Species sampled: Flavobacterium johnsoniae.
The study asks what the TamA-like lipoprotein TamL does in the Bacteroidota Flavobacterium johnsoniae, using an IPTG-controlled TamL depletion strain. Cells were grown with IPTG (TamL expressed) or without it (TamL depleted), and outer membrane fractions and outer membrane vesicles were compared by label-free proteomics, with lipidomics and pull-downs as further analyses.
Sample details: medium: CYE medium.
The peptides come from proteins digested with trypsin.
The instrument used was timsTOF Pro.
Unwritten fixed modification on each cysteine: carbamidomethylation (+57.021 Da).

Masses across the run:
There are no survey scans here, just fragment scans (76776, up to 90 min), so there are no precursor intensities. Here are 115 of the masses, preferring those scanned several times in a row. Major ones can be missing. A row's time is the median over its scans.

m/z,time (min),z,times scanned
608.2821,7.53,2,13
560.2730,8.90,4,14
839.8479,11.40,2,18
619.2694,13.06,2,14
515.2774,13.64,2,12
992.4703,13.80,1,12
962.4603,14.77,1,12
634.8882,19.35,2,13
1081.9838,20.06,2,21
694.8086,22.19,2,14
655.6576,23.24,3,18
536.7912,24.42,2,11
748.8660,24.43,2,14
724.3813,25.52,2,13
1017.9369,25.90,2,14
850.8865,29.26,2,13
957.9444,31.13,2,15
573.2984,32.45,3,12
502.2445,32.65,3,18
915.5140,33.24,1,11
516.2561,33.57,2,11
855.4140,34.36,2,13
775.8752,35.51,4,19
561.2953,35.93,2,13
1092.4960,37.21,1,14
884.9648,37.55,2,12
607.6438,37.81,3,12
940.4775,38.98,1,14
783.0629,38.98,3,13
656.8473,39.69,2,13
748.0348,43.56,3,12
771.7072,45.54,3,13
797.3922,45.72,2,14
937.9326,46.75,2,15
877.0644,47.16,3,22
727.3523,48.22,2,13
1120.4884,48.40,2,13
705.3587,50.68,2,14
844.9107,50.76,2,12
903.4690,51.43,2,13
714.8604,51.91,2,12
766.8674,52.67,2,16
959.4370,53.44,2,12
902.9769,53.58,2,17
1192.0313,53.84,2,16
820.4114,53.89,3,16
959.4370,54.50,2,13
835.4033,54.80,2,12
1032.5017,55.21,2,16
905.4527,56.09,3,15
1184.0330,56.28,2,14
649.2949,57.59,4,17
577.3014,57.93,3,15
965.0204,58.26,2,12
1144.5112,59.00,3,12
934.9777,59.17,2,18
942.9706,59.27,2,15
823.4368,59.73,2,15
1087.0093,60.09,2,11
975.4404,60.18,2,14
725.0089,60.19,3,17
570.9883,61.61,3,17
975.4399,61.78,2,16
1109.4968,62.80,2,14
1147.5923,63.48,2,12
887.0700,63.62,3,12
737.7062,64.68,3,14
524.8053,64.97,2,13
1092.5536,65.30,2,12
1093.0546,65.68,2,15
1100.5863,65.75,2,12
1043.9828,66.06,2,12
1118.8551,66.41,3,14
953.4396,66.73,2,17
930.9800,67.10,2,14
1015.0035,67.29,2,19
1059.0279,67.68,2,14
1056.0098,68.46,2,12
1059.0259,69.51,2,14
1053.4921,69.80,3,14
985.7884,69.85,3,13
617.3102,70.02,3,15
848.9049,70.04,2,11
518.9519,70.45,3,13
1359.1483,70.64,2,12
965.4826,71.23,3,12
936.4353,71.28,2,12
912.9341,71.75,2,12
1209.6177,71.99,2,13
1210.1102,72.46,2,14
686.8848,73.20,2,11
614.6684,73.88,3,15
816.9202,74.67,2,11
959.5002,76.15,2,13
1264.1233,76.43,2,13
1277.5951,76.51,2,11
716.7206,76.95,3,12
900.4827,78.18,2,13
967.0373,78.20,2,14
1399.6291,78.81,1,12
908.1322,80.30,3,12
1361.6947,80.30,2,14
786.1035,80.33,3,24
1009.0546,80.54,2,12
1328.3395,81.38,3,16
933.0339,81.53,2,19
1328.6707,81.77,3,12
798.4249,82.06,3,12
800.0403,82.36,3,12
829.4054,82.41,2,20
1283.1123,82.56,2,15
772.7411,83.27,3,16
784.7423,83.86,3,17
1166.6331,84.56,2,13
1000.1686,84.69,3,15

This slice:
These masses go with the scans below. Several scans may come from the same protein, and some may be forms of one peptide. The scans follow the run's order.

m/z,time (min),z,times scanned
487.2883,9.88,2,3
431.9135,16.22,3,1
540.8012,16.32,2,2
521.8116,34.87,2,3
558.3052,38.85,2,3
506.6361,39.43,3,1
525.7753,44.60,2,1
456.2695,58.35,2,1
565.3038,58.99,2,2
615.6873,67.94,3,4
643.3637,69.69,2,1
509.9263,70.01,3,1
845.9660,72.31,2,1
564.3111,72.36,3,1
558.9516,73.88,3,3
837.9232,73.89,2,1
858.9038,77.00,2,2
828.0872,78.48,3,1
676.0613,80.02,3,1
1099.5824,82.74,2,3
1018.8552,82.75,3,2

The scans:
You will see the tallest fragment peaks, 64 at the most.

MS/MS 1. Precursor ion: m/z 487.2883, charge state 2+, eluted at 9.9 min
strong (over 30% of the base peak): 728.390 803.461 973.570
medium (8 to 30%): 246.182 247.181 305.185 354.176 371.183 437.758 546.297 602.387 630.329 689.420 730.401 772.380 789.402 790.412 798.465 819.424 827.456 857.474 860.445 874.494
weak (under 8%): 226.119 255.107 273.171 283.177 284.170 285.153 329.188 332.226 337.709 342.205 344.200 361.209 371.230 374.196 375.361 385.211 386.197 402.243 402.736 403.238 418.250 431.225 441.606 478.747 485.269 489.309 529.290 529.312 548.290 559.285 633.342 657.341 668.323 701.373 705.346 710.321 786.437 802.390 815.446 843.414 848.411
Call: VANSIKDVK, 99%
Fragment matches: 246.182 y2 | 285.153 b3 | 354.176 b4-H2O | 361.209 y3 | 437.758 y8^2+ | 485.269 b5 | 489.309 y4 | 602.387 y5 | 689.420 y6 | 728.390 b7 | 786.437 y7-NH3 | 803.461 y7 | 827.456 b8 | 857.474 y8-NH3 | 874.494 y8 | 973.570 prec

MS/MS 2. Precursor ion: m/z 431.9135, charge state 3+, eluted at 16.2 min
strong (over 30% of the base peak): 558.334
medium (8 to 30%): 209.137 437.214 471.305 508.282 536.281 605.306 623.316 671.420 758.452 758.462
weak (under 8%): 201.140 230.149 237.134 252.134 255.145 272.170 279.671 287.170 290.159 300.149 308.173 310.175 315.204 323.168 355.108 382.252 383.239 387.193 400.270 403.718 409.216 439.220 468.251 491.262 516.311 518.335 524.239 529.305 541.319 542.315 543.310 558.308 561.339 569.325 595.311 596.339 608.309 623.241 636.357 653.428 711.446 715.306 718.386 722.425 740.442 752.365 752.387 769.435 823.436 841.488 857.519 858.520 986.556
Call: HVAEVSISAKPR, 99%
Fragment matches: 209.137 a2 | 237.134 b2 | 255.145 y2-NH3 | 272.170 y2 | 279.671 y5^2+ | 287.170 SAK internal | 290.159 b3-H2O | 308.173 b3 | 383.239 y3-NH3 | 400.270 y3 | 437.214 b4 | 471.305 y4 | 529.305 y10^2+ | 536.281 b5 | 541.319 y5-NH3 | 558.334 y5 | 605.306 b6-H2O | 623.316 b6 | 671.420 y6 | 718.386 b7-H2O | 740.442 y7-H2O | 758.452 y7 | 823.436 b8 | 857.519 y8 | 986.556 y9

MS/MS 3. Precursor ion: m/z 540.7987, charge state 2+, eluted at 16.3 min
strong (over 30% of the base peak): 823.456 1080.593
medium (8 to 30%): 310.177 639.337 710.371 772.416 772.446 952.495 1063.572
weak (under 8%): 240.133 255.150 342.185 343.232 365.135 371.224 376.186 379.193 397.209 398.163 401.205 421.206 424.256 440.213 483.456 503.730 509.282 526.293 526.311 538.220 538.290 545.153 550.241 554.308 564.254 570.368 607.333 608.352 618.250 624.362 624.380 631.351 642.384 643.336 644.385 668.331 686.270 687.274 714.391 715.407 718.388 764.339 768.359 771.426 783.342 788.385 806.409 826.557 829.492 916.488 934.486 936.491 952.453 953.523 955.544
Call: KEIATVEYK, 99%
Fragment matches: 240.133 b2-H2O | 310.177 y2 | 343.232 a3 | 371.224 b3 | 401.205 ATVE internal | 421.206 y3-H2O | 424.256 b4-H2O | 526.293 b5-NH3 | 538.290 y4 | 624.380 b6-H2O | 639.337 y5 | 642.384 b6 | 710.371 y6 | 771.426 b7 | 823.456 y7 | 916.488 b8-H2O | 934.486 b8 | 952.495 y8 | 1080.593 prec

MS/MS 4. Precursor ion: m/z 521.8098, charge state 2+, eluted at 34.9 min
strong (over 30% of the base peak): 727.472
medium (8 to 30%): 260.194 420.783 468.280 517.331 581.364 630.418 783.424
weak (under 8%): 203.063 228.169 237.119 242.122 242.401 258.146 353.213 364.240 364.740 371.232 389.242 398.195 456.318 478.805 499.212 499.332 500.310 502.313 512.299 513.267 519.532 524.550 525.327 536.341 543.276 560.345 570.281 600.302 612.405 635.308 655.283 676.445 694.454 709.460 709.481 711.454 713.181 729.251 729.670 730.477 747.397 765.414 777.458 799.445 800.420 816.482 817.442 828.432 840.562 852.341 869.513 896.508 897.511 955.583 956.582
Call: SDLPIKEIK, 99%
Fragment matches: 203.063 b2 | 258.146 KE internal | 260.194 y2 | 364.240 y6^2+ | 371.232 y3-H2O | 389.242 y3 | 420.783 y7^2+ | 468.280 PIKE internal | 499.332 y4-H2O | 500.310 y4-NH3 | 517.331 y4 | 581.364 PIKEI internal | 612.405 y5-H2O | 630.418 y5 | 709.460 y6-H2O | 727.472 y6 | 765.414 b7-H2O | 783.424 b7 | 840.562 y7 | 896.508 b8 | 955.583 y8

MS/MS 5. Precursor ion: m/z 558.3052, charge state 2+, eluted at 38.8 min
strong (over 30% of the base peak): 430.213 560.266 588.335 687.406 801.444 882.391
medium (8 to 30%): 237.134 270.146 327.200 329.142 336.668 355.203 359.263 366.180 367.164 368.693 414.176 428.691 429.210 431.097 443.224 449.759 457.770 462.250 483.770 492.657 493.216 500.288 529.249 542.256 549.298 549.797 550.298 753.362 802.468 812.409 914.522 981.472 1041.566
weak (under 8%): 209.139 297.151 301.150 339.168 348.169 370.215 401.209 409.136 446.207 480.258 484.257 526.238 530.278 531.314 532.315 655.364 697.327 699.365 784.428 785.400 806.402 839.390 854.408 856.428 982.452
Call: SNINVGGDVIK, 99%
Fragment matches: 297.151 b3-H2O | 359.263 y3 | 429.210 b4 | 457.770 y9^2+ | 531.314 y5 | 549.298 prec-H2O^2+ | 549.797 prec-NH3^2+ | 588.335 y6 | 687.406 y7 | 784.428 y8-NH3 | 801.444 y8 | 839.390 b9-NH3 | 856.428 b9 | 914.522 y9

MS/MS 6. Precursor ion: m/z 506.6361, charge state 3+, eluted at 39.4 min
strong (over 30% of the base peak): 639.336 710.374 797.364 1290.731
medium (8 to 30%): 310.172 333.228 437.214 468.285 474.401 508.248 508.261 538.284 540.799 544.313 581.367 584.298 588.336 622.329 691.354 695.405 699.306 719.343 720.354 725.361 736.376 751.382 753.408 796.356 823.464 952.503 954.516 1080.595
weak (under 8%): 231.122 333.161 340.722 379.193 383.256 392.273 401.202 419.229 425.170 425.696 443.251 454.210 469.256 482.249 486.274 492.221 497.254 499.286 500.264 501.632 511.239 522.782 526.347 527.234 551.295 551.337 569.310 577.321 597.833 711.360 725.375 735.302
Compared with scan 3, this peptide measures about 437.30 Da heavier. Recurring here: that scan's y2, y4, y5, y6, y7 and y8.
Call: KVPLKEIATVEYK, 99%
Fragment matches: 310.172 y2 | 401.202 ATVE internal | 468.285 PLKE internal | 538.284 y4 | 540.799 y9^2+ | 581.367 PLKEI internal | 588.336 y10-H2O^2+ | 639.336 y5 | 695.405 y12^2+ | 710.374 y6 | 823.464 y7 | 952.503 y8 | 1080.595 y9 | 1290.731 y11

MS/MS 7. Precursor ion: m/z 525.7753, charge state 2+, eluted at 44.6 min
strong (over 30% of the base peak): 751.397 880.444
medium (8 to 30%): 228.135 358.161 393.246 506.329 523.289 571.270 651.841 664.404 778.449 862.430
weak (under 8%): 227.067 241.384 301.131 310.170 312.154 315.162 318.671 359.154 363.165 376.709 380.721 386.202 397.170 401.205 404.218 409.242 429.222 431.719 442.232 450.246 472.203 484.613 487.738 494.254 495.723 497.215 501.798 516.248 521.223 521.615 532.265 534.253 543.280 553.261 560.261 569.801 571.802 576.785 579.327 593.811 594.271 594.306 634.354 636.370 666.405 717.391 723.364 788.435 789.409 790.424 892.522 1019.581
Call: GIEDINVYK, 99%
Fragment matches: 228.135 IN internal | 310.170 y2 | 358.161 IED internal | 397.170 b4-H2O | 409.242 y3 | 431.719 y7-H2O^2+ | 442.232 DINV internal | 472.203 EDIN internal | 523.289 y4 | 636.370 y5 | 723.364 b7-H2O | 751.397 y6 | 862.430 y7-H2O | 880.444 y7

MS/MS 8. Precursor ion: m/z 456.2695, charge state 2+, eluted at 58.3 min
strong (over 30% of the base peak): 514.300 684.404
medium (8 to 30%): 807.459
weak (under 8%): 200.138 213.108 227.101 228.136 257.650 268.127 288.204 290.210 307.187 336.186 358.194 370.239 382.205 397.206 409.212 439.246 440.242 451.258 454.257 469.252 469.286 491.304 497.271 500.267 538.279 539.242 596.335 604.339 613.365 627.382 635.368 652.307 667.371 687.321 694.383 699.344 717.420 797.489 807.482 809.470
Call: NIGLPELR, 99%
Fragment matches: 200.138 a2 | 227.101 PE internal | 228.136 b2 | 257.650 y4^2+ | 268.127 b3-NH3 | 288.204 y2 | 397.206 GLPE internal | 497.271 y4-NH3 | 514.300 y4 | 627.382 y5 | 667.371 y6-NH3 | 684.404 y6 | 797.489 y7

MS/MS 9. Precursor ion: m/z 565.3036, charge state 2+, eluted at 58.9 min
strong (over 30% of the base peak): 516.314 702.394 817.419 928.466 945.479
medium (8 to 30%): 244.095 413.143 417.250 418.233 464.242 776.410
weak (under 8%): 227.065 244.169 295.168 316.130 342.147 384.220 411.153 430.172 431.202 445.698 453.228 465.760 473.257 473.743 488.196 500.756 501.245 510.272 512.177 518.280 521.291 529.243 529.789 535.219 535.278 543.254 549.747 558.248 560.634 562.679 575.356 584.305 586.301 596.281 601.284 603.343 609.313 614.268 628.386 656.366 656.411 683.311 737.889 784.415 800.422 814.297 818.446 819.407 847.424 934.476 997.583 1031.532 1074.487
Call: AIQDWVIER, 99%
Fragment matches: 244.095 QD internal | 417.250 y3 | 430.172 QDW internal | 464.242 y7-H2O^2+ | 516.314 y4 | 529.243 QDWV internal | 529.789 y8^2+ | 543.254 IQDW internal | 596.281 b5-H2O | 702.394 y5 | 817.419 y6 | 945.479 y7

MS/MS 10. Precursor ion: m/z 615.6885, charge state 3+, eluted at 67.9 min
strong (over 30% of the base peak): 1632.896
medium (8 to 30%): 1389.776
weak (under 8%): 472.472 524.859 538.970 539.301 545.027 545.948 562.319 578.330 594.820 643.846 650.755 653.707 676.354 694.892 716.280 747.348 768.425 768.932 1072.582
Call: IVPFIDRTELVNTTVK, 90%
Fragment matches: 562.319 y5 | 694.892 y12^2+ | 768.425 y13^2+ | 1632.896 y14

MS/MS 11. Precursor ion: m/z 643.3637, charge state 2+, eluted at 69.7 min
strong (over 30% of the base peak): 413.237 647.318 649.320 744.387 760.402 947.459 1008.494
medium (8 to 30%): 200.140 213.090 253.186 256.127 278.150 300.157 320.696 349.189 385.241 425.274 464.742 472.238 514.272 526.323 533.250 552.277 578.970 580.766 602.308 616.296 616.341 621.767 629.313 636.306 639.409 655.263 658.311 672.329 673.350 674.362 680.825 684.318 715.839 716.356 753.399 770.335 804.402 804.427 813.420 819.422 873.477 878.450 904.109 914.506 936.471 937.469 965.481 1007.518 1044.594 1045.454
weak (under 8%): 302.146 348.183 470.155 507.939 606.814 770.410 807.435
Call: IEGILIPTMNGK, 90%
Fragment matches: 300.157 b3 | 413.237 b4 | 425.274 LIPT internal | 526.323 b5 | 629.313 y6-H2O | 639.409 b6 | 647.318 y6 | 760.402 y7 | 873.477 y8

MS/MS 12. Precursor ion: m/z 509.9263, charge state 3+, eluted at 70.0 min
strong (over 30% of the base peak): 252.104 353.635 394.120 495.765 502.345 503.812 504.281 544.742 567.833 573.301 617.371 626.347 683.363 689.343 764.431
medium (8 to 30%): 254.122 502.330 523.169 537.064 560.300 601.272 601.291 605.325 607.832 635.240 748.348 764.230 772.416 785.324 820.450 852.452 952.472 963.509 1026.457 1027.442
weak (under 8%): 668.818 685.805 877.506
Call: YDDEKIFDITLR, 99%
Fragment matches: 394.120 b3 | 502.330 y4 | 504.281 KIFD internal | 523.169 b4 | 567.833 y9^2+ | 617.371 y5 | 668.818 b11-NH3^2+ | 764.431 y6 | 877.506 y7 | 1026.457 b8

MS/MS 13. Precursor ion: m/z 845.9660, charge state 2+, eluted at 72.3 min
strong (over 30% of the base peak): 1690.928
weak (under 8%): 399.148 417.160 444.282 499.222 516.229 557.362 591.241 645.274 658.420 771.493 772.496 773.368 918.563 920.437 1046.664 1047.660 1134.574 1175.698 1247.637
Call: SAEEVEKFITLPISK, 99%
Fragment matches: 399.148 b4-H2O | 417.160 b4 | 444.282 y4 | 516.229 b5 | 557.362 y5 | 645.274 b6 | 658.420 y6 | 771.493 y7 | 773.368 b7 | 918.563 y8 | 920.437 b8 | 1046.664 y9 | 1134.574 b10 | 1175.698 y10 | 1247.637 b11 | 1690.928 prec

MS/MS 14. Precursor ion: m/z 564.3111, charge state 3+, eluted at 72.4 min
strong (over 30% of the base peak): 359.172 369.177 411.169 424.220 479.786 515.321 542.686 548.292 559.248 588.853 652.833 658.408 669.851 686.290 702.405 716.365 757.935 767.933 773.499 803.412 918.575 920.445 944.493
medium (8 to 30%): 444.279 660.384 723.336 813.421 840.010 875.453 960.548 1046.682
The same neutral mass as scan 13, at another charge and at about the same time. Recurring here: scan 13's b8, y4, y6, y8 and y9.
Call: SAEEVEKFITLPISK, 90%
Fragment matches: 444.279 y4 | 515.321 y9-NH3^2+ | 658.408 y6 | 702.405 y12^2+ | 757.935 y13-H2O^2+ | 918.575 y8 | 920.445 b8 | 1046.682 y9

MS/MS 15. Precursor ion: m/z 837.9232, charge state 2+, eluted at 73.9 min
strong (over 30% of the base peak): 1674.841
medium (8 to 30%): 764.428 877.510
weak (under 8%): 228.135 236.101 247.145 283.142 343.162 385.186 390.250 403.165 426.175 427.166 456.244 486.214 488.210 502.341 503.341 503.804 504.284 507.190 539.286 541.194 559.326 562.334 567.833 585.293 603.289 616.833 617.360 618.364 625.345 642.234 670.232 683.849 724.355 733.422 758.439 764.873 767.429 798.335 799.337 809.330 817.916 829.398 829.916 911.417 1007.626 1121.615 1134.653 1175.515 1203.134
Against scan 12, the neutral mass is about 147.07 Da heavier. The peaks in common include that scan's y4, y5, y6, y7 and y9^2+. Shifted by that mass: that scan's b3 to 541.194 (b4 here), b4 to 670.232 (b5 here).
Call: FYDDEKIFDITLR, 99%
Fragment matches: 283.142 a2 | 502.341 y4 | 504.284 KIFD internal | 541.194 b4 | 559.326 y9-NH3^2+ | 567.833 y9^2+ | 616.833 y10-NH3^2+ | 617.360 y5 | 625.345 y10^2+ | 670.232 b5 | 764.428 y6 | 798.335 b6 | 829.398 prec-NH3^2+ | 877.510 y7 | 911.417 b7 | 1134.653 y9 | 1674.841 prec

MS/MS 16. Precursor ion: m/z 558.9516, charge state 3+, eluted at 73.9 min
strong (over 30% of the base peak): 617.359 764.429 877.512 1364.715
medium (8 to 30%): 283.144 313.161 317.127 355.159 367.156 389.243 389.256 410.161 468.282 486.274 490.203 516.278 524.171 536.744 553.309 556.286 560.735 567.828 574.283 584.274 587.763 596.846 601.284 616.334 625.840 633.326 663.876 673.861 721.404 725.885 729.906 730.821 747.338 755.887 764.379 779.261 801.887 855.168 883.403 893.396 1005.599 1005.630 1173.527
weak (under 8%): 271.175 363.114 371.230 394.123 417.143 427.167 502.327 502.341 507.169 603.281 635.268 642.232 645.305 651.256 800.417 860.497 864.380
The same neutral mass as scan 15, in a different charge state and at about the same time. Recurring here: that scan's y4, y5, y6, y7 and y9^2+.
Call: FYDDEKIFDITLR, 99%
Fragment matches: 271.175 y2-NH3 | 283.144 a2 | 371.230 EKI internal | 389.256 y3 | 394.123 YDD internal | 502.341 y4 | 567.828 y9^2+ | 616.334 y10-H2O^2+ | 617.359 y5 | 673.861 y11-H2O^2+ | 755.887 y12-NH3^2+ | 764.379 y12^2+ | 764.429 y6 | 860.497 y7-NH3 | 877.512 y7 | 893.396 b7-H2O | 1005.599 y8 | 1173.527 b9 | 1364.715 y11

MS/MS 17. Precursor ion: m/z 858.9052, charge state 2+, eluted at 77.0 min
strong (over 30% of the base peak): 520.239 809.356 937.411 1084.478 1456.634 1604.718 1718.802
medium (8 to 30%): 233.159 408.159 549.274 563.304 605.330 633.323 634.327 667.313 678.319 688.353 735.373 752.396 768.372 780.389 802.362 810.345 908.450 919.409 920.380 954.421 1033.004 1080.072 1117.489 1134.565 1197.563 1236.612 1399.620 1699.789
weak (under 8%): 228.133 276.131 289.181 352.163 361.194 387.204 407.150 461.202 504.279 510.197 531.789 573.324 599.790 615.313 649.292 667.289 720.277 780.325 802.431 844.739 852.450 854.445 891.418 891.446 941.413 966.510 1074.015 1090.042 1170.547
Call: IFGSDLFQMEEMAAK, 99%
Fragment matches: 387.204 b4-H2O | 520.239 b5 | 549.274 y5 | 605.330 a6 | 615.313 b6-H2O | 633.323 b6 | 678.319 y6 | 752.396 a7 | 780.389 b7 | 802.362 y14^2+ | 809.356 y7 | 891.418 b8-NH3 | 908.450 b8 | 920.380 y8-NH3 | 937.411 y8 | 1084.478 y9 | 1197.563 y10 | 1399.620 y12 | 1456.634 y13

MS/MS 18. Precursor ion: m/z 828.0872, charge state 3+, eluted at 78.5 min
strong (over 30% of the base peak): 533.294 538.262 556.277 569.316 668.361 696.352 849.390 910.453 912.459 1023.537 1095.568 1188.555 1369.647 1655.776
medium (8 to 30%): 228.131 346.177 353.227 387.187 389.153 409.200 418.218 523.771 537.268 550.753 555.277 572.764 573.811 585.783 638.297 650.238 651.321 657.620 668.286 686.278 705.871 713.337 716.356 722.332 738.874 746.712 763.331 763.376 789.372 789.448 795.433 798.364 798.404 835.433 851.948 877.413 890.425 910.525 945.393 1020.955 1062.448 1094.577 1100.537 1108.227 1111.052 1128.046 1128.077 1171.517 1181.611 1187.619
Call: INPTELENYNLSALDVYEAVSK, 99%
Fragment matches: 228.131 b2 | 387.187 SALD internal | 533.294 y5 | 537.268 b5-H2O | 555.277 b5 | 668.361 b6 | 696.352 y6 | 795.433 y7 | 910.453 y8 | 1023.537 y9 | 1094.577 y10 | 1128.046 y20^2+ | 1171.517 b10-NH3 | 1181.611 y11 | 1188.555 b10

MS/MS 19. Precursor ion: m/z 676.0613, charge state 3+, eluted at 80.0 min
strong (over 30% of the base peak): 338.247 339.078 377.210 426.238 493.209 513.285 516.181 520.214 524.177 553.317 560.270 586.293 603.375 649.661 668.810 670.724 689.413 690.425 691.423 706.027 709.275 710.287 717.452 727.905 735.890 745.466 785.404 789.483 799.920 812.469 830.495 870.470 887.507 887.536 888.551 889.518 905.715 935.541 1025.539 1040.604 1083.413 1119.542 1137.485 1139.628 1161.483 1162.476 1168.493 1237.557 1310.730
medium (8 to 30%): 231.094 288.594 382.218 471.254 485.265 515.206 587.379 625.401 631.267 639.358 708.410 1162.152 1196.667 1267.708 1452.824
Call: GVGLINKVEDIGNILIETK at M+1, 55%
Fragment matches: 377.210 y3 | 513.285 b10^2+ | 603.375 y5 | 727.905 y13-NH3^2+ | 830.495 y7 | 887.507 y8 | 889.518 b17^2+

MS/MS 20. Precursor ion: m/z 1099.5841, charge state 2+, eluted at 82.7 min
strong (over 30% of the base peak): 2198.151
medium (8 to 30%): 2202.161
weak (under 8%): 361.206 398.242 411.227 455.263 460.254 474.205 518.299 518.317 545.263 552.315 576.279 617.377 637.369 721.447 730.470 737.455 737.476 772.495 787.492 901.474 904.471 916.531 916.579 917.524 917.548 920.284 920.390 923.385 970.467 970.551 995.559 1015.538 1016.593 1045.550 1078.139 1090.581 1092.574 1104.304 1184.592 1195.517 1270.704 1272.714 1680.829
Call: LGQVGLDGNDDVVEGIVVMLR, 90%
Fragment matches: 398.242 b4 | 455.263 b5 | 518.317 y4 | 617.377 y5 | 730.470 y6 | 787.492 y7 | 916.531 y8 | 1090.581 prec-H2O^2+ | 1680.829 b17 | 2198.151 prec

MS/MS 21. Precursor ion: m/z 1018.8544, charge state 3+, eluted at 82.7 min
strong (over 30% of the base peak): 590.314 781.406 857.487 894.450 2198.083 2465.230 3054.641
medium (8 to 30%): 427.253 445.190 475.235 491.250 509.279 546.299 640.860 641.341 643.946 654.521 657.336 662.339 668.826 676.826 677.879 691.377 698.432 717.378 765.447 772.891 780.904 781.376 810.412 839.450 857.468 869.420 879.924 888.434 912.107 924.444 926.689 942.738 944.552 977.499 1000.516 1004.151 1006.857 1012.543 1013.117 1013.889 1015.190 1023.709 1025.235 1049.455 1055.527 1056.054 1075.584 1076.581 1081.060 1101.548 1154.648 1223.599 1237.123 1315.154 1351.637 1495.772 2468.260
Call: VLDVYPGIAFGFSQPIQDNVEEYVAGVK, 90%
Fragment matches: 427.253 b4 | 491.250 LDVY internal | 590.314 b5 | 780.904 y14^2+ | 781.406 y14^2+ 13C | 839.450 b8-H2O | 857.468 b8 | 879.924 y16-NH3^2+ | 888.434 y16^2+ | 894.450 y8 | 1055.527 y19-NH3^2+ | 1075.584 b10 | 2198.083 y20 | 2465.230 y23

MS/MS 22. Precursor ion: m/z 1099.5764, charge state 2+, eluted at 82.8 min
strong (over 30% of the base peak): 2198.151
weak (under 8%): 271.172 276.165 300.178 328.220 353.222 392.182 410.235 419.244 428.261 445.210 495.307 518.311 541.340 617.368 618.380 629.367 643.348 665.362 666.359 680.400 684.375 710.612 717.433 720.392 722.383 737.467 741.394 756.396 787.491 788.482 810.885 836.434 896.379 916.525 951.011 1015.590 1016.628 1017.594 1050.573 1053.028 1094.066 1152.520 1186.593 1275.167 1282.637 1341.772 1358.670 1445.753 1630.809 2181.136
The same precursor as scan 20 and at about the same time. Recurring here: scan 20's y4, y7 and y8.
Call: LGQVGLDGNDDVVEGIVVMLR, 90%
Fragment matches: 271.172 a3 | 419.244 y3 | 518.311 y4 | 665.362 b7-H2O | 722.383 b8-H2O | 787.491 y7 | 836.434 b9-H2O | 916.525 y8 | 1015.590 y9 | 1282.637 b13 | 1630.809 y15 | 2198.151 prec

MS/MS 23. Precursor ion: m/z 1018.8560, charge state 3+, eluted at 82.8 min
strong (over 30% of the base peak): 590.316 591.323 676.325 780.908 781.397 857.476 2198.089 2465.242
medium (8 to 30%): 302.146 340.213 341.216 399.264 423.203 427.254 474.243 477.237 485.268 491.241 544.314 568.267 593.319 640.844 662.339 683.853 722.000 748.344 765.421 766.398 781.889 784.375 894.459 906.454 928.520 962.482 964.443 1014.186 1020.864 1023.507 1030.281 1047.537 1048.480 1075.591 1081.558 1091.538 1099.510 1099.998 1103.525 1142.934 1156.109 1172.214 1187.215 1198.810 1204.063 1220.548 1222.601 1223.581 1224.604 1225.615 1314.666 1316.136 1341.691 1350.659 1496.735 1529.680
Same precursor as scan 21 and at about the same time. Shared peaks include that scan's b4, b5, b8, b10, y8, y14^2+, y20 and y23.
Call: VLDVYPGIAFGFSQPIQDNVEEYVAGVK, 90%
Fragment matches: 399.264 a4 | 423.203 AFGF internal | 427.254 b4 | 590.316 b5 | 765.421 y7 | 780.908 y14^2+ | 857.476 b8 | 894.459 y8 | 928.520 b9 | 1075.591 b10 | 1222.601 y11 | 1224.604 y23-NH3^2+ | 1314.666 y24^2+ | 1350.659 y12 | 2198.089 y20 | 2465.242 y23

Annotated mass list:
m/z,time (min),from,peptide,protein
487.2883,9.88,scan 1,VANSIKDVK,Cobalt-zinc-cadmium resistance protein CzcA (A0A1M5QJB6)
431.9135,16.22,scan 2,HVAEVSISAKPR,Cobalt-zinc-cadmium resistance protein CzcA (A0A1M5QJB6)
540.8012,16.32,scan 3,KEIATVEYK,Cobalt-zinc-cadmium resistance protein CzcA (A0A1M5QJB6)
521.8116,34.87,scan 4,SDLPIKEIK,Cobalt-zinc-cadmium resistance protein CzcA (A0A1M5QJB6)
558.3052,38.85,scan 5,SNINVGGDVIK,Cobalt-zinc-cadmium resistance protein CzcA (A0A1M5QJB6)
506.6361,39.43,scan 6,KVPLKEIATVEYK,Cobalt-zinc-cadmium resistance protein CzcA (A0A1M5QJB6)
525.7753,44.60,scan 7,GIEDINVYK,Cobalt-zinc-cadmium resistance protein CzcA (A0A1M5QJB6)
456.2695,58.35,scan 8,NIGLPELR,Cobalt-zinc-cadmium resistance protein CzcA (A0A1M5QJB6)
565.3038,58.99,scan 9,AIQDWVIER,Cobalt-zinc-cadmium resistance protein CzcA (A0A1M5QJB6)
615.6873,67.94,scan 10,IVPFIDRTELVNTTVK,Cobalt-zinc-cadmium resistance protein CzcA (A0A1M5QJB6)
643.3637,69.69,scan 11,IEGILIPTMNGK,Cobalt-zinc-cadmium resistance protein CzcA (A0A1M5QJB6)
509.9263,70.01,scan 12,YDDEKIFDITLR,Cobalt-zinc-cadmium resistance protein CzcA (A0A1M5QJB6)
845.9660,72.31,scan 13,SAEEVEKFITLPISK,Cobalt-zinc-cadmium resistance protein CzcA (A0A1M5QJB6)
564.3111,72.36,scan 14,SAEEVEKFITLPISK,Cobalt-zinc-cadmium resistance protein CzcA (A0A1M5QJB6)
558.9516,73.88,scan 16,FYDDEKIFDITLR,Cobalt-zinc-cadmium resistance protein CzcA (A0A1M5QJB6)
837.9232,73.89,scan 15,FYDDEKIFDITLR,Cobalt-zinc-cadmium resistance protein CzcA (A0A1M5QJB6)
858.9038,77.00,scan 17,IFGSDLFQMEEMAAK,Cobalt-zinc-cadmium resistance protein CzcA (A0A1M5QJB6)
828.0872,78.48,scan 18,INPTELENYNLSALDVYEAVSK,Cobalt-zinc-cadmium resistance protein CzcA (A0A1M5QJB6)
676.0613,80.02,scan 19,GVGLINKVEDIGNILIETK at M+1 (uncertain),"Cobalt-zinc-cadmium resistance protein CzcA (A0A1M5QJB6), if the peptide is right"
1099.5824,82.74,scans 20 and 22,LGQVGLDGNDDVVEGIVVMLR,Cobalt-zinc-cadmium resistance protein CzcA (A0A1M5QJB6)
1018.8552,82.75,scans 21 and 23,VLDVYPGIAFGFSQPIQDNVEEYVAGVK,Cobalt-zinc-cadmium resistance protein CzcA (A0A1M5QJB6)

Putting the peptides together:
- Scans 1, 2, 3, 4, 5, 6, 7, 8, 9, 10, 11, 12, 13, 14, 15, 16, 17, 18, 20, 21, 22 and 23: 18 peptides of Cobalt-zinc-cadmium resistance protein CzcA (SAMN05444388_10749, A0A1M5QJB6). These scans cover residues 60-74, 147-164, 189-221, 258-290, 319-334, 647-674, 681-721, 755-767 and 779-803 of its 1034 residues. Scan 19 may belong here too.